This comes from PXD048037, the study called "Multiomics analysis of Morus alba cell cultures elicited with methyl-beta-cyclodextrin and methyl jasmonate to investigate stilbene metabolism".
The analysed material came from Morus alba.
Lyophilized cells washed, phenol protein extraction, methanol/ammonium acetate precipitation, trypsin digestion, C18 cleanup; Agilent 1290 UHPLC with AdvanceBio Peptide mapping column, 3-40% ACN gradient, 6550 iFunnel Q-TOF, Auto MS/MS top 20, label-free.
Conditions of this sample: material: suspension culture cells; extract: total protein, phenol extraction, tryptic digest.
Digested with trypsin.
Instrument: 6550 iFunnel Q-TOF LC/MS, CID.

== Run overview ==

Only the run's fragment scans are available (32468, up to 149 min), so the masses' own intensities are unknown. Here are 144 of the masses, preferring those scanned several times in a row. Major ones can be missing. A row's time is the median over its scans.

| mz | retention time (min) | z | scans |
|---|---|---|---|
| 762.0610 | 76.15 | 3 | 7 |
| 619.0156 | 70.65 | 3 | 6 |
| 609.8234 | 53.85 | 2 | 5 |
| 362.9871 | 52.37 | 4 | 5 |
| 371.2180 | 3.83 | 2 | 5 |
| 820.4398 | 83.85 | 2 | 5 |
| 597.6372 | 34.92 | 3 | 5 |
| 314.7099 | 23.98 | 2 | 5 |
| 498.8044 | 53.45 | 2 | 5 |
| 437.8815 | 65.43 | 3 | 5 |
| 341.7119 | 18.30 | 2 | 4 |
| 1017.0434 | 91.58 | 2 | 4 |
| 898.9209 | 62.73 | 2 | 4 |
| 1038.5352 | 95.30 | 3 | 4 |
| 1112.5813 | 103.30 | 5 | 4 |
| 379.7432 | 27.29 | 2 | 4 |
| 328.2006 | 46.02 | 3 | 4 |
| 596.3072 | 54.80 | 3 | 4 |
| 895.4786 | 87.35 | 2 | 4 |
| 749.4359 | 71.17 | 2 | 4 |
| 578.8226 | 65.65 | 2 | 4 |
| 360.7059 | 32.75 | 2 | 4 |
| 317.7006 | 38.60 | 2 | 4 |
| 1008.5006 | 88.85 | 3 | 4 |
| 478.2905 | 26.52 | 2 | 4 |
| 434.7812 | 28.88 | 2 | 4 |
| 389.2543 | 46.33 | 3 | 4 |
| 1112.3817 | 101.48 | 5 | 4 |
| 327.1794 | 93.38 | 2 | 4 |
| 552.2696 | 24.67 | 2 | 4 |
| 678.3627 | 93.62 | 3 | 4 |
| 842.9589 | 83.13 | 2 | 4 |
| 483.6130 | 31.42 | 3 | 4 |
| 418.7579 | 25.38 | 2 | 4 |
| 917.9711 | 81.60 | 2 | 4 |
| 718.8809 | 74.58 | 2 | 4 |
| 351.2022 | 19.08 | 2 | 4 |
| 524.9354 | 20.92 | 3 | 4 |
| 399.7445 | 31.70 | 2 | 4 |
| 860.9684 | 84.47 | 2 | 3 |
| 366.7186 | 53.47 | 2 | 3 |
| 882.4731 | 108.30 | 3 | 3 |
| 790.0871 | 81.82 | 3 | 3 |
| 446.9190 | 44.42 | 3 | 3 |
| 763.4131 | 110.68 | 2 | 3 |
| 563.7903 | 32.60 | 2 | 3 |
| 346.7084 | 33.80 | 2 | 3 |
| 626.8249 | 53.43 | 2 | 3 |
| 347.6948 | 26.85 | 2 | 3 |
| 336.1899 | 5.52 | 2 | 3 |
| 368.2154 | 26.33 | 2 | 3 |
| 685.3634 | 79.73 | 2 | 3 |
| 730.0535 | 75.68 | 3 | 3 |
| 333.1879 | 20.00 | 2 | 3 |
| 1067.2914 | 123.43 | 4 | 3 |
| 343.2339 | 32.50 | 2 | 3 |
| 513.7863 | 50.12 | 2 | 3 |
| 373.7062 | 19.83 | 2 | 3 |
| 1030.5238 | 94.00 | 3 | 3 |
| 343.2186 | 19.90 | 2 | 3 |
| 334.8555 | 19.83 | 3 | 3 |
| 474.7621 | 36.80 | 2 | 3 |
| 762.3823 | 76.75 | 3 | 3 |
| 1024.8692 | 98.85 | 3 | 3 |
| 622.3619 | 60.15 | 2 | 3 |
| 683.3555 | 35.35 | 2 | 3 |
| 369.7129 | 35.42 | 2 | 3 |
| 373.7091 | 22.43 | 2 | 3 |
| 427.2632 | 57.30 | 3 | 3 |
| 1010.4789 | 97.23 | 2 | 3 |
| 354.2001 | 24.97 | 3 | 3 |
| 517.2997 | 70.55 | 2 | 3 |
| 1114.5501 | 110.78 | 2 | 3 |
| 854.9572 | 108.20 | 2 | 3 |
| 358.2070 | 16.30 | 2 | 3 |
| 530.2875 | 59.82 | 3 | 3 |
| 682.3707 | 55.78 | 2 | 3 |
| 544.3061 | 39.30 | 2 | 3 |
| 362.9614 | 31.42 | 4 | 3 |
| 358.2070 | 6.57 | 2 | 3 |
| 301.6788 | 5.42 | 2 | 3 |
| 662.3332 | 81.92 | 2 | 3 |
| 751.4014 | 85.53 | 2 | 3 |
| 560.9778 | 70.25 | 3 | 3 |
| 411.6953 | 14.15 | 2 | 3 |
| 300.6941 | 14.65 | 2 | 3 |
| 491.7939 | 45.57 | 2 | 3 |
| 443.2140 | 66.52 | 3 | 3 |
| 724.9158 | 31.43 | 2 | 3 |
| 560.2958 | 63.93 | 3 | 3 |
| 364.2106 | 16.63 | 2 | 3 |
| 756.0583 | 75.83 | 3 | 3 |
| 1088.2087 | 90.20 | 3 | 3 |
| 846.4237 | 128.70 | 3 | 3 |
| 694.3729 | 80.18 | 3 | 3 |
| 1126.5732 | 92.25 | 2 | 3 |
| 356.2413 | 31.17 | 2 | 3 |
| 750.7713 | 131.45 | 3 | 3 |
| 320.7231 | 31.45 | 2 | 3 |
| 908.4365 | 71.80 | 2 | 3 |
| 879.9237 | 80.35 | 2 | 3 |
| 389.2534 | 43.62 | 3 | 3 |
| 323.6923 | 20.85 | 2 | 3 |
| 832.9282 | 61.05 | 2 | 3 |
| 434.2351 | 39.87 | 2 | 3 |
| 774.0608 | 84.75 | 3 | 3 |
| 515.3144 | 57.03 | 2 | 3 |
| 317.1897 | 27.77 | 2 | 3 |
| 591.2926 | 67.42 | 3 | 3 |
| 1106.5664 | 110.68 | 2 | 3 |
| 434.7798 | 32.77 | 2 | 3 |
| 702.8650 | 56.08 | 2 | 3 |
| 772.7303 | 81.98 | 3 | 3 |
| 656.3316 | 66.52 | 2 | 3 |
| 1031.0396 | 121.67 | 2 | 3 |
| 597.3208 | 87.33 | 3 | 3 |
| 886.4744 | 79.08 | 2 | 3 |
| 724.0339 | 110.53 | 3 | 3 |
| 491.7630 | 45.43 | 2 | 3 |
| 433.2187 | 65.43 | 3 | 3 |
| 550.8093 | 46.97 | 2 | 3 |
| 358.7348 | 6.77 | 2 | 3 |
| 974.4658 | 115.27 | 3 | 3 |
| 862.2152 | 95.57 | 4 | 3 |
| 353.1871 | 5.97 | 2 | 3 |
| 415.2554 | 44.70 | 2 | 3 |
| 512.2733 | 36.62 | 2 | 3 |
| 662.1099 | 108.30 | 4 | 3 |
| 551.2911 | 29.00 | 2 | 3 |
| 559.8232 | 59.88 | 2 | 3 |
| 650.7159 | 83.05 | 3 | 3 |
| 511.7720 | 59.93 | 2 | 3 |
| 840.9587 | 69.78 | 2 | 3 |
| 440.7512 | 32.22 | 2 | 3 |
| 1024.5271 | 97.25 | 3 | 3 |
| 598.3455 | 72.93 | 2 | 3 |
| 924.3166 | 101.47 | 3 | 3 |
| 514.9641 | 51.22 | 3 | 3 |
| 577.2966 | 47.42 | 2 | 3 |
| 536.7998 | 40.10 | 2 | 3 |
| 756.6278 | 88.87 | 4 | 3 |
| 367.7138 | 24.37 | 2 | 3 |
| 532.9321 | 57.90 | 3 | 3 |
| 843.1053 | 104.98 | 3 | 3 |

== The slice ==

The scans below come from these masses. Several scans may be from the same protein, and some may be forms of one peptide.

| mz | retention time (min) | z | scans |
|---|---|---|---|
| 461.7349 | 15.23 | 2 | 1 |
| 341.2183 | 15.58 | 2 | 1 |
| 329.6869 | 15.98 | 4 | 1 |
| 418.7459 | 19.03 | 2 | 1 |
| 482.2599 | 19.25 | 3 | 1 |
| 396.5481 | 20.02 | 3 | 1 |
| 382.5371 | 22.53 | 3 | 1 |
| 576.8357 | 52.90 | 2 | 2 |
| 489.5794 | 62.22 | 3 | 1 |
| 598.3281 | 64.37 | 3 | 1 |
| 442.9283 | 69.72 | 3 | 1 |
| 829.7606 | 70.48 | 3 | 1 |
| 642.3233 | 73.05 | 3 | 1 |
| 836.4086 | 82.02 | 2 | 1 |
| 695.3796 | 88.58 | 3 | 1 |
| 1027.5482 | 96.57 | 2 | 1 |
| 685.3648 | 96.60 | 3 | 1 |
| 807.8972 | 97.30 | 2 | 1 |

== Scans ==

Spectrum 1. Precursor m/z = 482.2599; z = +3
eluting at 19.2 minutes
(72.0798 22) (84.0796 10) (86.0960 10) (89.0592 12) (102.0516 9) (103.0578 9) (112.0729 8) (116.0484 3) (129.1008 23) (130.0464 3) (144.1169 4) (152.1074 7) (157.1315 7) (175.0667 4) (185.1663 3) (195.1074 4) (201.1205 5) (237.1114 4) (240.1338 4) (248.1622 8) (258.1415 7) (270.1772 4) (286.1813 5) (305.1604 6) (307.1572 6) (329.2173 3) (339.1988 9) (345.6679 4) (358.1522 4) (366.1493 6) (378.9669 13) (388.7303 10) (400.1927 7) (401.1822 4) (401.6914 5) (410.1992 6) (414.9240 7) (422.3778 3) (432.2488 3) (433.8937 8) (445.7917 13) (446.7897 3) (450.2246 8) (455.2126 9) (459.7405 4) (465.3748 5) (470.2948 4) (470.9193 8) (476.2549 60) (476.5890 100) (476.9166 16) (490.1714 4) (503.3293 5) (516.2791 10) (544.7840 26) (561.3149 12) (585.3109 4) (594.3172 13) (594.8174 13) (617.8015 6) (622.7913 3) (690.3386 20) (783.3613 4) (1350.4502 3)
Explained peaks:
432.2488: y3 +EKR
690.3386: y5 +EE
345.6679: y5++
410.1992: y6++ +E
516.2791: y8++ +IV
544.7840: y9++ +G
594.3172: y10++ +V
258.1415: b2 +EK
585.3109: y10-H2O++
240.1338: b2-H2O
339.1988: b3-H2O
329.2173: a3
476.2549: parent-H2O+++
476.5890: parent-NH3+++
72.0798: imm V
84.0796: imm K-NH3
86.0960: imm L/I
594.8174: y10++ isotope
Sequence: EKVGIVEEEEKR (95%)

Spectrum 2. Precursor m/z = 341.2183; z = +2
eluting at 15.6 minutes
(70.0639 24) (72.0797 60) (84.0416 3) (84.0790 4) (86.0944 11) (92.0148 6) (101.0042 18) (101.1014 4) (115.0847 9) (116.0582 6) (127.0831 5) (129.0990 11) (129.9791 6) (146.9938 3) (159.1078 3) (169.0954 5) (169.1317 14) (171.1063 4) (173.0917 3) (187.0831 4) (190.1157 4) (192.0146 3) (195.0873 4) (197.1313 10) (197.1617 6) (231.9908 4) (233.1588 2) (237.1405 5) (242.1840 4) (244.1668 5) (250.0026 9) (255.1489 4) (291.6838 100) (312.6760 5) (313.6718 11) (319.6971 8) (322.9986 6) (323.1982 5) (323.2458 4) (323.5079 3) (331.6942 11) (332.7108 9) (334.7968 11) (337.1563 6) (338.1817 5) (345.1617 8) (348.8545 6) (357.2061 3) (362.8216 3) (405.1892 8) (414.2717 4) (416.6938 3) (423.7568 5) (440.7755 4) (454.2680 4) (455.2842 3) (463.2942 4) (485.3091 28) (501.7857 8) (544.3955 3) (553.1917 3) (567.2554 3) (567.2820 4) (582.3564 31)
Explained peaks: none
Sequence: unidentified

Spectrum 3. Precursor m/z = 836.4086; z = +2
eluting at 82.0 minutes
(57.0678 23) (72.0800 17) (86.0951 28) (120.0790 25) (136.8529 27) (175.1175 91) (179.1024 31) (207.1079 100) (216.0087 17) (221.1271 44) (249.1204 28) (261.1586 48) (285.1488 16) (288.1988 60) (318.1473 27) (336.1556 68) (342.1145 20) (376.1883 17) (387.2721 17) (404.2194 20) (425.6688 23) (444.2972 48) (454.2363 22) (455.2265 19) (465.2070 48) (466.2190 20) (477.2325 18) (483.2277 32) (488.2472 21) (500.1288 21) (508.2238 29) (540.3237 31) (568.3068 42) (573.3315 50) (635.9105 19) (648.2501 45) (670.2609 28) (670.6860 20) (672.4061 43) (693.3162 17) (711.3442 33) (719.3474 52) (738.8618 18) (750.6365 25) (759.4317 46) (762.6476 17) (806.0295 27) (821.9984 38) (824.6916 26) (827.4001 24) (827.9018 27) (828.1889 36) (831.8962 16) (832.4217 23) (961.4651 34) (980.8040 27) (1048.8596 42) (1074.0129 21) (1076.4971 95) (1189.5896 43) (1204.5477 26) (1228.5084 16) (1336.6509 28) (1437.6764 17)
Explained peaks:
175.1175: y1 +R
288.1988: y2 +L
387.2721: y3 +V
444.2972: y4 +G
573.3315: y5 +E
672.4061: y6 +V
832.4217: y7 +C[Carbamidomethyl]
961.4651: y8 +E
1076.4971: y9 +D
1189.5896: y10 +I
1336.6509: y11 +F
1437.6764: y12 +T
719.3474: y12++
336.1556: b3 +SFT
483.2277: b4 +F
711.3442: b6 +ID
1228.5084: b10
318.1473: b3-H2O
465.2070: b4-H2O
693.3162: b6-H2O
207.1079: a2
455.2265: a4
827.4001: parent-H2O++
827.9018: parent-NH3++
221.1271: internal-FT-CO
249.1204: internal-FT
261.1586: internal-FI
477.2325: internal-TFID
72.0800: imm V
86.0951: imm L/I
120.0790: imm F
Sequence: SFTFIDEC[Carbamidomethyl]VEGVLR (99%)

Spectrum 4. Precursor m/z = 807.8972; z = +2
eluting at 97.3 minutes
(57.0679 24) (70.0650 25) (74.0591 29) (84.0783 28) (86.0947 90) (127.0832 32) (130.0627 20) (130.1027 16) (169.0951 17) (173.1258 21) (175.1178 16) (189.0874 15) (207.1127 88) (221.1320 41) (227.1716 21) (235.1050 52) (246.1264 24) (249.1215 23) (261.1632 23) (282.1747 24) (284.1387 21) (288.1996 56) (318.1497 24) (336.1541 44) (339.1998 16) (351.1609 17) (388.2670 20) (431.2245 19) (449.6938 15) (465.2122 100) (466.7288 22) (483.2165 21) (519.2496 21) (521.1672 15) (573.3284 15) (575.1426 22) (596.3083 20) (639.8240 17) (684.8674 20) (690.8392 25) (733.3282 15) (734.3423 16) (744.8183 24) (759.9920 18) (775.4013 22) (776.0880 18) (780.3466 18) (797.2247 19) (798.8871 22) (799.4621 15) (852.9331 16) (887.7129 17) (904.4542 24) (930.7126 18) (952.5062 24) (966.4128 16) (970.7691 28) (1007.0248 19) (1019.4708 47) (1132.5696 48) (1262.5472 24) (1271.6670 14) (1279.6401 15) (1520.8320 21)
Against scan 3, this peptide measures about 57.02 Da lighter. The peaks in common include scan 3's b3, b4, y1, y2 and y5. Shifted by that mass: that scan's y7 to 775.4013, y8 to 904.4542, y9 to 1019.4708, y10 to 1132.5696, y11 to 1279.6401.
Explained peaks:
175.1178: y1 +R
288.1996: y2 +L
573.3284: y5 +EGV
775.4013: y7 +CV
904.4542: y8 +E
1019.4708: y9 +D
1132.5696: y10 +I
1279.6401: y11 +F
690.8392: y12++ +T
235.1050: b2 +SF
336.1541: b3 +T
483.2165: b4 +F
596.3083: b5 +I
318.1497: b3-H2O
465.2122: b4-H2O
207.1127: a2
798.8871: parent-H2O++
249.1215: internal-FT
74.0591: imm T
86.0947: imm L/I
Sequence: SFTFIDECVEGVLR (99%)

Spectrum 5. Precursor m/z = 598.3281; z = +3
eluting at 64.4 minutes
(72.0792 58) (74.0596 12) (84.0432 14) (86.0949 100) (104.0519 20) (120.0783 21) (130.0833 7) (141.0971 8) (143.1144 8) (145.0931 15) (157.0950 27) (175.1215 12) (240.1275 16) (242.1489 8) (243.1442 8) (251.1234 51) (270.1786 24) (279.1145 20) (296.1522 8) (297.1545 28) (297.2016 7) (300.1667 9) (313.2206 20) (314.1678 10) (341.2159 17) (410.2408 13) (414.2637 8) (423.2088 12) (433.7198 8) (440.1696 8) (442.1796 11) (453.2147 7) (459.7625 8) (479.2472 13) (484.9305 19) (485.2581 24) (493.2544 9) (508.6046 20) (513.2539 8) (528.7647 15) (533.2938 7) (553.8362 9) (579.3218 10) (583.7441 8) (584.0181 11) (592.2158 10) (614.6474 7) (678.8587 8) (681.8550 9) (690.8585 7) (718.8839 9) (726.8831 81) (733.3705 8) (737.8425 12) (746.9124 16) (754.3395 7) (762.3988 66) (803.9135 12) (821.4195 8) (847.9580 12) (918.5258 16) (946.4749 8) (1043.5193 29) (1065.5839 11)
Explained peaks:
175.1215: y1 +R
423.2088: y7++
946.4749: y8 +T
1043.5193: y9 +P
726.8831: y13++
762.3988: y14++ +A
157.0950: b2 +VG
270.1786: b3 +I
341.2159: b4 +A
297.1545: y5-H2O++
513.2539: y9-H2O++
313.2206: a4
242.1489: internal-QI
72.0792: imm V
74.0596: imm T
84.0432: imm E-H2O
86.0949: imm L/I
120.0783: imm F
Sequence: VGIAPAQIPTSFGHELR (90%)

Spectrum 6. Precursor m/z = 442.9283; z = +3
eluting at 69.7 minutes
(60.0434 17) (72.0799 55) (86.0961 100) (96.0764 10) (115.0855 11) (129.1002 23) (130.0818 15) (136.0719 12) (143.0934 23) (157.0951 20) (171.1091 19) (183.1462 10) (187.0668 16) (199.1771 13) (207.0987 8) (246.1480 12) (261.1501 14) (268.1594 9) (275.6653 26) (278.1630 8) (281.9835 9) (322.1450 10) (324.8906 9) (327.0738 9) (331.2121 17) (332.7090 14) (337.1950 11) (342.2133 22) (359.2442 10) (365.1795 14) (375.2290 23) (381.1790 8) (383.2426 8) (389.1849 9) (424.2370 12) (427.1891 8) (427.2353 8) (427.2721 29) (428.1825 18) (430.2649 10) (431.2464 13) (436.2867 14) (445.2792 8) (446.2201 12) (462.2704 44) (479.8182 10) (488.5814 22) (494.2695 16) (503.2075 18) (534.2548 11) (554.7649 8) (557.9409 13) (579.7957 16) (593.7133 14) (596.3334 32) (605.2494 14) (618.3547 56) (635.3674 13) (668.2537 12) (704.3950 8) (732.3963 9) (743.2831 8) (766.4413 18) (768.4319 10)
Explained peaks:
375.2290: y3 +LSR
462.2704: y4 +S
618.3547: y6 +GV
268.1594: b3 +IPG
596.3334: b6 +LNT
766.4413: b8 +LG
183.1462: a2
60.0434: imm S
72.0799: imm V
86.0961: imm L/I
Sequence: IPGLNTLGVSLSR (90%)

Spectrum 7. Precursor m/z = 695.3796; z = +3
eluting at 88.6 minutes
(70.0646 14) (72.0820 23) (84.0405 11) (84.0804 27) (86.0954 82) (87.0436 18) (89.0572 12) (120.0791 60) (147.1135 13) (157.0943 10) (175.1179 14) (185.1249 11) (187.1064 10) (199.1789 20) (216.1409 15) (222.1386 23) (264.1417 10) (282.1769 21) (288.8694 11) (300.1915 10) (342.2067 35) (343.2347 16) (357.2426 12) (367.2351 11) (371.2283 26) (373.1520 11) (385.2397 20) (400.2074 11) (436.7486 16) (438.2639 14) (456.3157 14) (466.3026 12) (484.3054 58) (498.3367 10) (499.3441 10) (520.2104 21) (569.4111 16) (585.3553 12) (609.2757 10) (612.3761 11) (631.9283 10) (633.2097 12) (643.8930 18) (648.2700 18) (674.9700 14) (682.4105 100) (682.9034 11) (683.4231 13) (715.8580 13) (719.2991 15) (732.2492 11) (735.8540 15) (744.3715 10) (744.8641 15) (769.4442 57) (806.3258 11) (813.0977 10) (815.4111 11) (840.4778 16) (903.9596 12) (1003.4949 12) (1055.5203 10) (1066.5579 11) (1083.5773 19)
Explained peaks:
147.1135: y1 +K
585.3553: y5
682.4105: y6 +P
769.4442: y7 +S
840.4778: y8 +A
1083.5773: y10 +DQ
715.8580: y13++ +AEF
744.3715: y14++ +G
187.1064: b2 +VS
300.1915: b3 +I
371.2283: b4 +A
484.3054: b5 +I
735.8540: y14-NH3++
282.1769: b3-H2O
466.3026: b5-H2O
343.2347: a4
456.3157: a5
70.0646: imm P
72.0820: imm V
84.0804: imm K-NH3
86.0954: imm L/I
120.0791: imm F
Sequence: VSIAILGAEFDQASPPELVK (99%)

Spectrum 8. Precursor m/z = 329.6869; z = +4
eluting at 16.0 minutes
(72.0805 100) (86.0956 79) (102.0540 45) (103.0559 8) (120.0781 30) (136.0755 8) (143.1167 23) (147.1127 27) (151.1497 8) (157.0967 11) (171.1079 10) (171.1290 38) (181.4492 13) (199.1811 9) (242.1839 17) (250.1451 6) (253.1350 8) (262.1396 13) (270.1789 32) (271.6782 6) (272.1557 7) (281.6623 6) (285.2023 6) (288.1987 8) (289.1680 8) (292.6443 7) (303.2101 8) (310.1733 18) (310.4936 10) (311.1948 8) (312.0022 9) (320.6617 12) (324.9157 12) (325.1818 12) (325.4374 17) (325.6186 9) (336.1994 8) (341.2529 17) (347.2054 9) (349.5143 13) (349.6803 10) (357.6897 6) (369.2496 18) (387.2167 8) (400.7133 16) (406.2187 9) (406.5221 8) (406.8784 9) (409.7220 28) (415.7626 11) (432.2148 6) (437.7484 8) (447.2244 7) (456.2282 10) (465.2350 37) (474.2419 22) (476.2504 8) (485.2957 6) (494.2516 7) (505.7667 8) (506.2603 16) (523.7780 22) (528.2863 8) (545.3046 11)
Explained peaks:
147.1127: y1 +K
303.2101: y2 +R
409.7220: y6++
474.2419: y7++ +E
523.7780: y8++ +V
349.5143: y8+++
387.2167: y9+++ +I
406.2187: y10+++ +G
157.0967: b2 +VG
270.1789: b3 +I
369.2496: b4 +V
285.2023: y2-H2O
271.6782: y4-H2O++
336.1994: y5-H2O++
400.7133: y6-H2O++
465.2350: y7-H2O++
242.1839: a3
341.2529: a4
325.1818: parent-H2O++++
72.0805: imm V
86.0956: imm L/I
102.0540: imm E
103.0559: imm E isotope
Sequence: VGIVEEEEKRK (99%)

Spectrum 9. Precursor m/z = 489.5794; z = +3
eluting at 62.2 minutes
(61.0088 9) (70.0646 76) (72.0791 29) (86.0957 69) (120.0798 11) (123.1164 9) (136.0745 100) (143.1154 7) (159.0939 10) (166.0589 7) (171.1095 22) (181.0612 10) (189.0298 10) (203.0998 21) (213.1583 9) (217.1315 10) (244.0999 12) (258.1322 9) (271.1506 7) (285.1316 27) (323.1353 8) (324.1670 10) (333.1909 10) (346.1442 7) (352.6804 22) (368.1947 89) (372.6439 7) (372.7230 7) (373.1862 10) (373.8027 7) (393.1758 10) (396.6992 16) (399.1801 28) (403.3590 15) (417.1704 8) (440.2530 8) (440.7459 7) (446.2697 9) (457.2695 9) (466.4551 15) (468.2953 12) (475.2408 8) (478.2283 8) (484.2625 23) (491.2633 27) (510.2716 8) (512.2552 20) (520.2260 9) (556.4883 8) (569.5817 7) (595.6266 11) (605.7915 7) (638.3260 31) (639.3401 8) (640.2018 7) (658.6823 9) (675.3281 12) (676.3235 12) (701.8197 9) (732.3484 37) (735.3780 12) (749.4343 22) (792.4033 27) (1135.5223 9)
Explained peaks:
333.1909: y2 +WK
491.2633: y4 +GT
638.3260: y5 +F
735.3780: y6 +P
368.1947: y6++
792.4033: y7 +G
396.6992: y7++
478.2283: y8++ +Y
285.1316: b2 +FH
399.1801: b3 +N
512.2552: b4 +I
675.3281: b5 +Y
732.3484: b6 +G
484.2625: a4
70.0646: imm P
86.0957: imm L/I
120.0798: imm F
136.0745: imm Y
159.0939: imm W
Sequence: FHNIYGPFGTWK (99%)

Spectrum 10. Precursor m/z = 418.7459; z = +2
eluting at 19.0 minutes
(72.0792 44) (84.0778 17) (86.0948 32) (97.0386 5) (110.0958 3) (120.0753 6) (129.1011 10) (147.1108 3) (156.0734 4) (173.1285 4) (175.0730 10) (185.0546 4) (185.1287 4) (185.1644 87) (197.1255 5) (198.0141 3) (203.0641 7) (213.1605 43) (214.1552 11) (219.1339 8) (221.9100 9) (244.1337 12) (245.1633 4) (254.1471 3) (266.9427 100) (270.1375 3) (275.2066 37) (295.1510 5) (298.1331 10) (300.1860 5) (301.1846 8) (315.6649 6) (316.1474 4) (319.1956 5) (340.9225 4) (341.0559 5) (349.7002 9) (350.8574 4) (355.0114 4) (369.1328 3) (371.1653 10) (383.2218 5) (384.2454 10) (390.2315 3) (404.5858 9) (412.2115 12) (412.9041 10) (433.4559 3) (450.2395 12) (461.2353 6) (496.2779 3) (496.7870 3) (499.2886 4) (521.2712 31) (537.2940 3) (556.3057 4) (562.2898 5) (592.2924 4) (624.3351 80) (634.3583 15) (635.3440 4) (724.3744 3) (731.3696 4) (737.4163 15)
Explained peaks:
147.1108: y1 +K
275.2066: y2 +K
390.2315: y3 +D
537.2940: y4 +F
624.3351: y5 +S
737.4163: y6 +I
213.1605: b2 +VI
300.1860: b3 +S
562.2898: b5 +FD
129.1011: y1-H2O
185.1644: a2
72.0792: imm V
86.0948: imm L/I
Sequence: VISFDKK (98%)

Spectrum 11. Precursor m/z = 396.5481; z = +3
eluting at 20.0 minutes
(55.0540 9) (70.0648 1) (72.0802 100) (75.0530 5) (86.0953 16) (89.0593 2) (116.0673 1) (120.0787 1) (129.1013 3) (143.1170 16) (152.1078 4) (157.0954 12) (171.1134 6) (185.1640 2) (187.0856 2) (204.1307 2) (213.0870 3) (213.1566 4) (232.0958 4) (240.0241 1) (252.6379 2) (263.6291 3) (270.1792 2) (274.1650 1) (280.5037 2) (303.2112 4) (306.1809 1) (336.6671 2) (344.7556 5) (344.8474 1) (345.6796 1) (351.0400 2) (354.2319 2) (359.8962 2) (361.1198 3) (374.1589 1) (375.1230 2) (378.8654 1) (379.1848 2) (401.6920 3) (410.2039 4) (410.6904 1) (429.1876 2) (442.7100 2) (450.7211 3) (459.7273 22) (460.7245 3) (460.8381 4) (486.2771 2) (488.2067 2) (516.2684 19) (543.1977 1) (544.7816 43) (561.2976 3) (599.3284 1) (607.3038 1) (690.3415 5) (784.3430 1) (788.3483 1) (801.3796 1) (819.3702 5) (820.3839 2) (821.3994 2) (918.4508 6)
Relative to scan 8, the neutral mass is about 128.10 Da lighter. The peaks in common include scan 8's b2 and b3. Moved by the same mass, divided by the ion's charge: scan 8's y6++ to 345.6796 (y5++ here), y7++ to 410.2039 (y6++ here), y8++ to 459.7273 (y7++ here).
Explained peaks:
303.2112: y2 +KR
152.1078: y2++
561.2976: y4 +EE
690.3415: y5 +E
345.6796: y5++
819.3702: y6 +E
410.2039: y6++
918.4508: y7 +V
459.7273: y7++
516.2684: y8++ +I
544.7816: y9++ +G
157.0954: b2 +VG
270.1792: b3 +I
336.6671: y5-H2O++
801.3796: y6-H2O
450.7211: y7-H2O++
129.1013: a2
143.1170: internal-GI-CO
171.1134: internal-GI
185.1640: internal-IV-CO
213.1566: internal-IV
72.0802: imm V
86.0953: imm L/I
Sequence: VGIVEEEEKR (99%)

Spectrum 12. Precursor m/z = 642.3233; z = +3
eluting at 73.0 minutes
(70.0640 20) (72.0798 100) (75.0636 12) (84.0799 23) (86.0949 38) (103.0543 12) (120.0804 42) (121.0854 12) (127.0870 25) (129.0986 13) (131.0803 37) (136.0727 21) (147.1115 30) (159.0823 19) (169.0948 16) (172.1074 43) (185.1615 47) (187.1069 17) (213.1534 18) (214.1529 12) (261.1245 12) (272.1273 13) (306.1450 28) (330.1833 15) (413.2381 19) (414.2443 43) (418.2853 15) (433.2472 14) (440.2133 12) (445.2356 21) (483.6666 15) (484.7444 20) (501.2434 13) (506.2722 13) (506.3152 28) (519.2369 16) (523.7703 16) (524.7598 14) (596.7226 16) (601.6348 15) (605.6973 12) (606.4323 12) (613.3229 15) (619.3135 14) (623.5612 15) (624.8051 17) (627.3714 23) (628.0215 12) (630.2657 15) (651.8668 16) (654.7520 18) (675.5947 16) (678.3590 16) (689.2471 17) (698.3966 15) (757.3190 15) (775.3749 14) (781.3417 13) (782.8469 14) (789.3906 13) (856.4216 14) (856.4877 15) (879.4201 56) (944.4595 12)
Explained peaks: none
Sequence: none found

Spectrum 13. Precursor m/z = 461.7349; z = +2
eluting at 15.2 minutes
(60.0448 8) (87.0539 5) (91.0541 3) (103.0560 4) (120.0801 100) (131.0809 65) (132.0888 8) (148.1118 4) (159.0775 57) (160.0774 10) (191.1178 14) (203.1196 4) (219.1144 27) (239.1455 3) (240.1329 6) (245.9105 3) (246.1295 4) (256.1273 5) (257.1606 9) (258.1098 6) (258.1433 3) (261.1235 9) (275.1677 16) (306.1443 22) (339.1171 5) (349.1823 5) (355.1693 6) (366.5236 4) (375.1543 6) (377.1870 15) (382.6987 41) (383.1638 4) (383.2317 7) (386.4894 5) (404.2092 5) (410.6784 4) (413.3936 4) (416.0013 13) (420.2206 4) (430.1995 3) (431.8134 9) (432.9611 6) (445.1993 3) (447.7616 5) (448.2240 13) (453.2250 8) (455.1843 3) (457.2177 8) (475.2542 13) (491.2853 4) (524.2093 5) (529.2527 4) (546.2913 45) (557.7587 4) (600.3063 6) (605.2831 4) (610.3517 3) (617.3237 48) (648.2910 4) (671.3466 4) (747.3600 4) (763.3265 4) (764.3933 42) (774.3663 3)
Explained peaks:
275.1677: y2 +QK
404.2092: y3 +E
475.2542: y4 +A
546.2913: y5 +A
617.3237: y6 +A
764.3933: y7 +F
382.6987: y7++
159.0775: b2 +SA
306.1443: b3 +F
377.1870: b4 +A
448.2240: b5 +A
648.2910: b7 +AE
257.1606: y2-H2O
258.1433: y2-NH3
529.2527: y5-NH3
600.3063: y6-NH3
747.3600: y7-NH3
60.0448: a1
131.0809: a2
420.2206: a5
453.2250: parent-NH3++
191.1178: internal-AF-CO
219.1144: internal-AF
258.1098: internal-EQ
120.0801: imm F
Sequence: SAFAAAEQK (99%)

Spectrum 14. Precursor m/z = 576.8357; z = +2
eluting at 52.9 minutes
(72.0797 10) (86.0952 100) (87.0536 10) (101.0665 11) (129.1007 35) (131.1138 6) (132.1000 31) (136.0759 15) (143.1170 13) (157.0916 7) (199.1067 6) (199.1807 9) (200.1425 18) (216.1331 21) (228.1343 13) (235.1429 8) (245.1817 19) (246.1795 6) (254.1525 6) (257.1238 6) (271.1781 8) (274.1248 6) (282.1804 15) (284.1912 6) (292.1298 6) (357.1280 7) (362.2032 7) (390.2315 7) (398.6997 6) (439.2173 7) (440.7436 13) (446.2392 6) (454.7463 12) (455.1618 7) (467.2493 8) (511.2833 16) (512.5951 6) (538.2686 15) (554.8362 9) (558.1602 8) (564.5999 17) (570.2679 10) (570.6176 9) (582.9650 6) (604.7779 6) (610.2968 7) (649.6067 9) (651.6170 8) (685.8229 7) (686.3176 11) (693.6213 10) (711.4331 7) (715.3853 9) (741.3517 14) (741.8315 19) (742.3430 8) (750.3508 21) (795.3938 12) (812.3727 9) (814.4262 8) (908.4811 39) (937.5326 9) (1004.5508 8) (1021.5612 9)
Explained peaks:
132.1000: y1 +L
245.1817: y2 +I
711.4331: y7
937.5326: y9 +PE
216.1331: b2 +SK
795.3938: b8
908.4811: b9 +L
454.7463: b9++
1021.5612: b10 +I
511.2833: b10++
199.1067: b2-NH3
446.2392: b9-NH3++
1004.5508: b10-NH3
257.1238: internal-AQG
86.0952: imm L/I
Sequence: SKPEPAQGLIL (99%)

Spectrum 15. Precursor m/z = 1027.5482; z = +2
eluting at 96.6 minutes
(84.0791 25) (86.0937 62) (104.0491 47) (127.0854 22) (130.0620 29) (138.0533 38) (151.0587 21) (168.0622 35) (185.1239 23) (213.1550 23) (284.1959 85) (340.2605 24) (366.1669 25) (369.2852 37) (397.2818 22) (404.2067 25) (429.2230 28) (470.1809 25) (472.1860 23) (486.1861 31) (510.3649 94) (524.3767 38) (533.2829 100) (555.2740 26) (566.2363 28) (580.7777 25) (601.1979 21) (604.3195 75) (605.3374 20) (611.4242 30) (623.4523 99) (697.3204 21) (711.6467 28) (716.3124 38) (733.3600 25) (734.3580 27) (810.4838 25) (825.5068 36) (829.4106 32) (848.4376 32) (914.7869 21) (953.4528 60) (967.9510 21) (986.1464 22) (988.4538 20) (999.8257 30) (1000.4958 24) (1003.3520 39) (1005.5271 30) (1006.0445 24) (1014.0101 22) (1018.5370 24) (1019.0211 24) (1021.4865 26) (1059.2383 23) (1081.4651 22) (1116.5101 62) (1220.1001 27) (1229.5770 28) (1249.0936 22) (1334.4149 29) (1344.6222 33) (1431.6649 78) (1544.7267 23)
Explained peaks:
533.2829: y4
604.3195: y5 +A
733.3600: y6 +E
953.4528: y8 +GY
1116.5101: y9 +Y
1229.5770: y10 +I
1344.6222: y11 +D
1431.6649: y12 +S
1544.7267: y13 +I
829.4106: y14++ +L
284.1959: b3 +LAV
397.2818: b4 +L
510.3649: b5 +L
623.4523: b6 +I
825.5068: b8 +SD
369.2852: a4
1018.5370: parent-H2O++
1019.0211: parent-NH3++
340.2605: internal-LLI
86.0937: imm L/I
Sequence: LAVLLISDIYGYEAPNFR (99%)

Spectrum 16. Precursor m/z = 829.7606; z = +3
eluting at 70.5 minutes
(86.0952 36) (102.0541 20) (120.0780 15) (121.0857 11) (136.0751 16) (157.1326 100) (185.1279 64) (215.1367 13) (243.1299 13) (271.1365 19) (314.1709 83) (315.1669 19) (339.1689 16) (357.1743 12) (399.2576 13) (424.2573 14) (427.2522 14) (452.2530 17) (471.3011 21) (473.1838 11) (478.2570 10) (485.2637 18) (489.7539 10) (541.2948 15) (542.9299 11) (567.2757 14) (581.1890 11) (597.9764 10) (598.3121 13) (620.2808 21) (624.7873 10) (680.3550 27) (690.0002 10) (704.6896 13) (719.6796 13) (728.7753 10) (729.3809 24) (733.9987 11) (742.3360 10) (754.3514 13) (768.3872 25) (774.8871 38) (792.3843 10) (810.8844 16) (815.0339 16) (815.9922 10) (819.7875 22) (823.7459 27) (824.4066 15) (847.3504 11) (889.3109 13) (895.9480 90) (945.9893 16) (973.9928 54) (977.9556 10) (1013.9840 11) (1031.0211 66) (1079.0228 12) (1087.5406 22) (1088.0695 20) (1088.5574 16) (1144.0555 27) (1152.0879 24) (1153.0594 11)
Explained peaks:
471.3011: y4
729.3809: y6 +EE
774.8871: y13++
895.9480: y15++ +EL
973.9928: y17++ +GV
1031.0211: y18++ +N
1087.5406: y19++ +L
1152.0879: y20++ +E
768.3872: y20+++
185.1279: b2 +AL
314.1709: b3 +E
427.2522: b4 +L
541.2948: b5 +N
598.3121: b6 +G
680.3550: b7-NH3
157.1326: a2
399.2576: a4
823.7459: parent-H2O+++
215.1367: internal-LT
357.1743: internal-ELN
86.0952: imm L/I
102.0541: imm E
136.0751: imm Y
Sequence: ALELNGVELDNNYLTVEEAKPR (90%)

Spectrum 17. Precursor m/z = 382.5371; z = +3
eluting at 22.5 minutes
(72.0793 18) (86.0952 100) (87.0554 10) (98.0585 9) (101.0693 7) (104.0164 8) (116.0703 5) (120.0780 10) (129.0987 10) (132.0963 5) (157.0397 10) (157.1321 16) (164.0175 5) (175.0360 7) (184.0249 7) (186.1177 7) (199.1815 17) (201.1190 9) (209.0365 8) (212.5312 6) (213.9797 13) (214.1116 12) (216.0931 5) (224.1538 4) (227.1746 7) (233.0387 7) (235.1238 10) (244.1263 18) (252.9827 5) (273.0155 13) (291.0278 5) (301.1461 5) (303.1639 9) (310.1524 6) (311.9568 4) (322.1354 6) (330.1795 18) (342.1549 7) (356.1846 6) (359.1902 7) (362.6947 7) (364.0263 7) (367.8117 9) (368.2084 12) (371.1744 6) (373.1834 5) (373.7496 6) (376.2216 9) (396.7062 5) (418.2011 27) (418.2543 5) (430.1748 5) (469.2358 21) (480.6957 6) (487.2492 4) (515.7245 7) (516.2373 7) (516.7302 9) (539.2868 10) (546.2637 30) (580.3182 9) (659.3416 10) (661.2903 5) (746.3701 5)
Explained peaks:
418.2011: y3 +NER
546.2637: y5 +GA
659.3416: y6 +L
330.1795: y6++
746.3701: y7 +S
301.1461: b3 +VSN
487.2492: b5 +VS
469.2358: b5-H2O
72.0793: imm V
86.0952: imm L/I
87.0554: imm N
Sequence: VSNVSLGANER (99%)

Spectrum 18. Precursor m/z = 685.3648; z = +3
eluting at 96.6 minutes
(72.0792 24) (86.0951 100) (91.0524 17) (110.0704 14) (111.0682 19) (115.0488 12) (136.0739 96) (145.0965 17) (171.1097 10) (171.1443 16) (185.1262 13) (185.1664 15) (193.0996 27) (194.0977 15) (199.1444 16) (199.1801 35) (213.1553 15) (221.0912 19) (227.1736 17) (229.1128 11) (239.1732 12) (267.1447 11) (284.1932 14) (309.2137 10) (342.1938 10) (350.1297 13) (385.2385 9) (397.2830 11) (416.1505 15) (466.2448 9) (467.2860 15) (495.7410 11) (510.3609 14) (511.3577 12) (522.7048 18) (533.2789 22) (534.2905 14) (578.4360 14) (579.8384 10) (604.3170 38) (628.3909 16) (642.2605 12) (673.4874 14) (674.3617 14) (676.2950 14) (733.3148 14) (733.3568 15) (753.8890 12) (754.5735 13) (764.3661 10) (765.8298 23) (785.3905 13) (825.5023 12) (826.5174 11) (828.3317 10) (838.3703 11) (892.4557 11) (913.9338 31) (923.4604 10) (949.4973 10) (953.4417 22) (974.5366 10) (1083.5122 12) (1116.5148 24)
The same neutral mass as scan 15, at another charge and at about the same time. Shared peaks include scan 15's b4, b5, b8, y4, y5, y6, y8 and y9.
Explained peaks:
533.2789: y4
267.1447: y4++
604.3170: y5 +A
733.3568: y6 +E
953.4417: y8 +GY
1116.5148: y9 +Y
185.1262: b2 +LA
284.1932: b3 +V
397.2830: b4 +L
510.3609: b5 +L
825.5023: b8 +ISD
350.1297: internal-GYE
72.0792: imm V
86.0951: imm L/I
136.0739: imm Y
Sequence: LAVLLISDIYGYEAPNFR (90%)

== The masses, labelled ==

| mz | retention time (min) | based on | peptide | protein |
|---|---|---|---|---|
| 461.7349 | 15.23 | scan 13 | SAFAAAEQK | Protein vip1 (W9RDT5) |
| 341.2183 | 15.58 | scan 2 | unassigned | - |
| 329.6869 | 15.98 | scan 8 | VGIVEEEEKRK | Protein vip1 (W9RDT5) |
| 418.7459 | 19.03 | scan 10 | VISFDKK | Protein vip1 (W9RDT5) |
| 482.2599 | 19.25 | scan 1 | EKVGIVEEEEKR | Protein vip1 (W9RDT5) |
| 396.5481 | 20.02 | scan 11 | VGIVEEEEKR | Protein vip1 (W9RDT5) |
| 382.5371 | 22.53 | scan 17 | VSNVSLGANER | Protein vip1 (W9RDT5) |
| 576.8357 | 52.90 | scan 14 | SKPEPAQGLIL | Protein vip1 (W9RDT5) |
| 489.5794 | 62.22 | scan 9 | FHNIYGPFGTWK | Mediator of RNA polymerase II transcription subunit 14 (W9RI64) |
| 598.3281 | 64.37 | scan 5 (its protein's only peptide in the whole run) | VGIAPAQIPTSFGHELR | Transcription elongation factor SPT4 homolog (W9SAI3) (rests on one peptide) |
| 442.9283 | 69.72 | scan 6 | IPGLNTLGVSLSR | Germin-like protein (W9RKU9) |
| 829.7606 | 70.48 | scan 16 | ALELNGVELDNNYLTVEEAKPR | RRM domain-containing protein (W9R5T2) |
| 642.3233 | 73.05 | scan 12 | unassigned | - |
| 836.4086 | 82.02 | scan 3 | SFTFIDEC[Carbamidomethyl]VEGVLR | Mediator of RNA polymerase II transcription subunit 14 (W9RI64) |
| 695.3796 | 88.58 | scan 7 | VSIAILGAEFDQASPPELVK | Dienelactone hydrolase domain-containing protein (W9RWJ6) |
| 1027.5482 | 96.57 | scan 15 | LAVLLISDIYGYEAPNFR | Dienelactone hydrolase domain-containing protein (W9RWJ6) |
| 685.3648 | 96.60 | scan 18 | LAVLLISDIYGYEAPNFR | Dienelactone hydrolase domain-containing protein (W9RWJ6) |
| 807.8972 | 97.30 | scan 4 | SFTFIDECVEGVLR | Mediator of RNA polymerase II transcription subunit 14 (W9RI64) |

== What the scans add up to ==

- Scans 1, 8, 10, 11, 13, 14 and 17: 7 peptides of Protein vip1 (L484_017758, W9RDT5, Morus notabilis). These scans cover residues 18-28, 155-161, 194-202, 243-255 and 281-291 of its 291 residues.
- Scans 3, 4 and 9: 2 peptides of Mediator of RNA polymerase II transcription subunit 14 (L484_024576, W9RI64, Morus notabilis). These scans cover residues 2019-2030 and 2062-2075 of its 2195 residues.
- Scans 7, 15 and 18: 2 peptides of Dienelactone hydrolase domain-containing protein (L484_010042, W9RWJ6, Morus notabilis). These scans cover residues 40-57 and 163-182 of its 237 residues.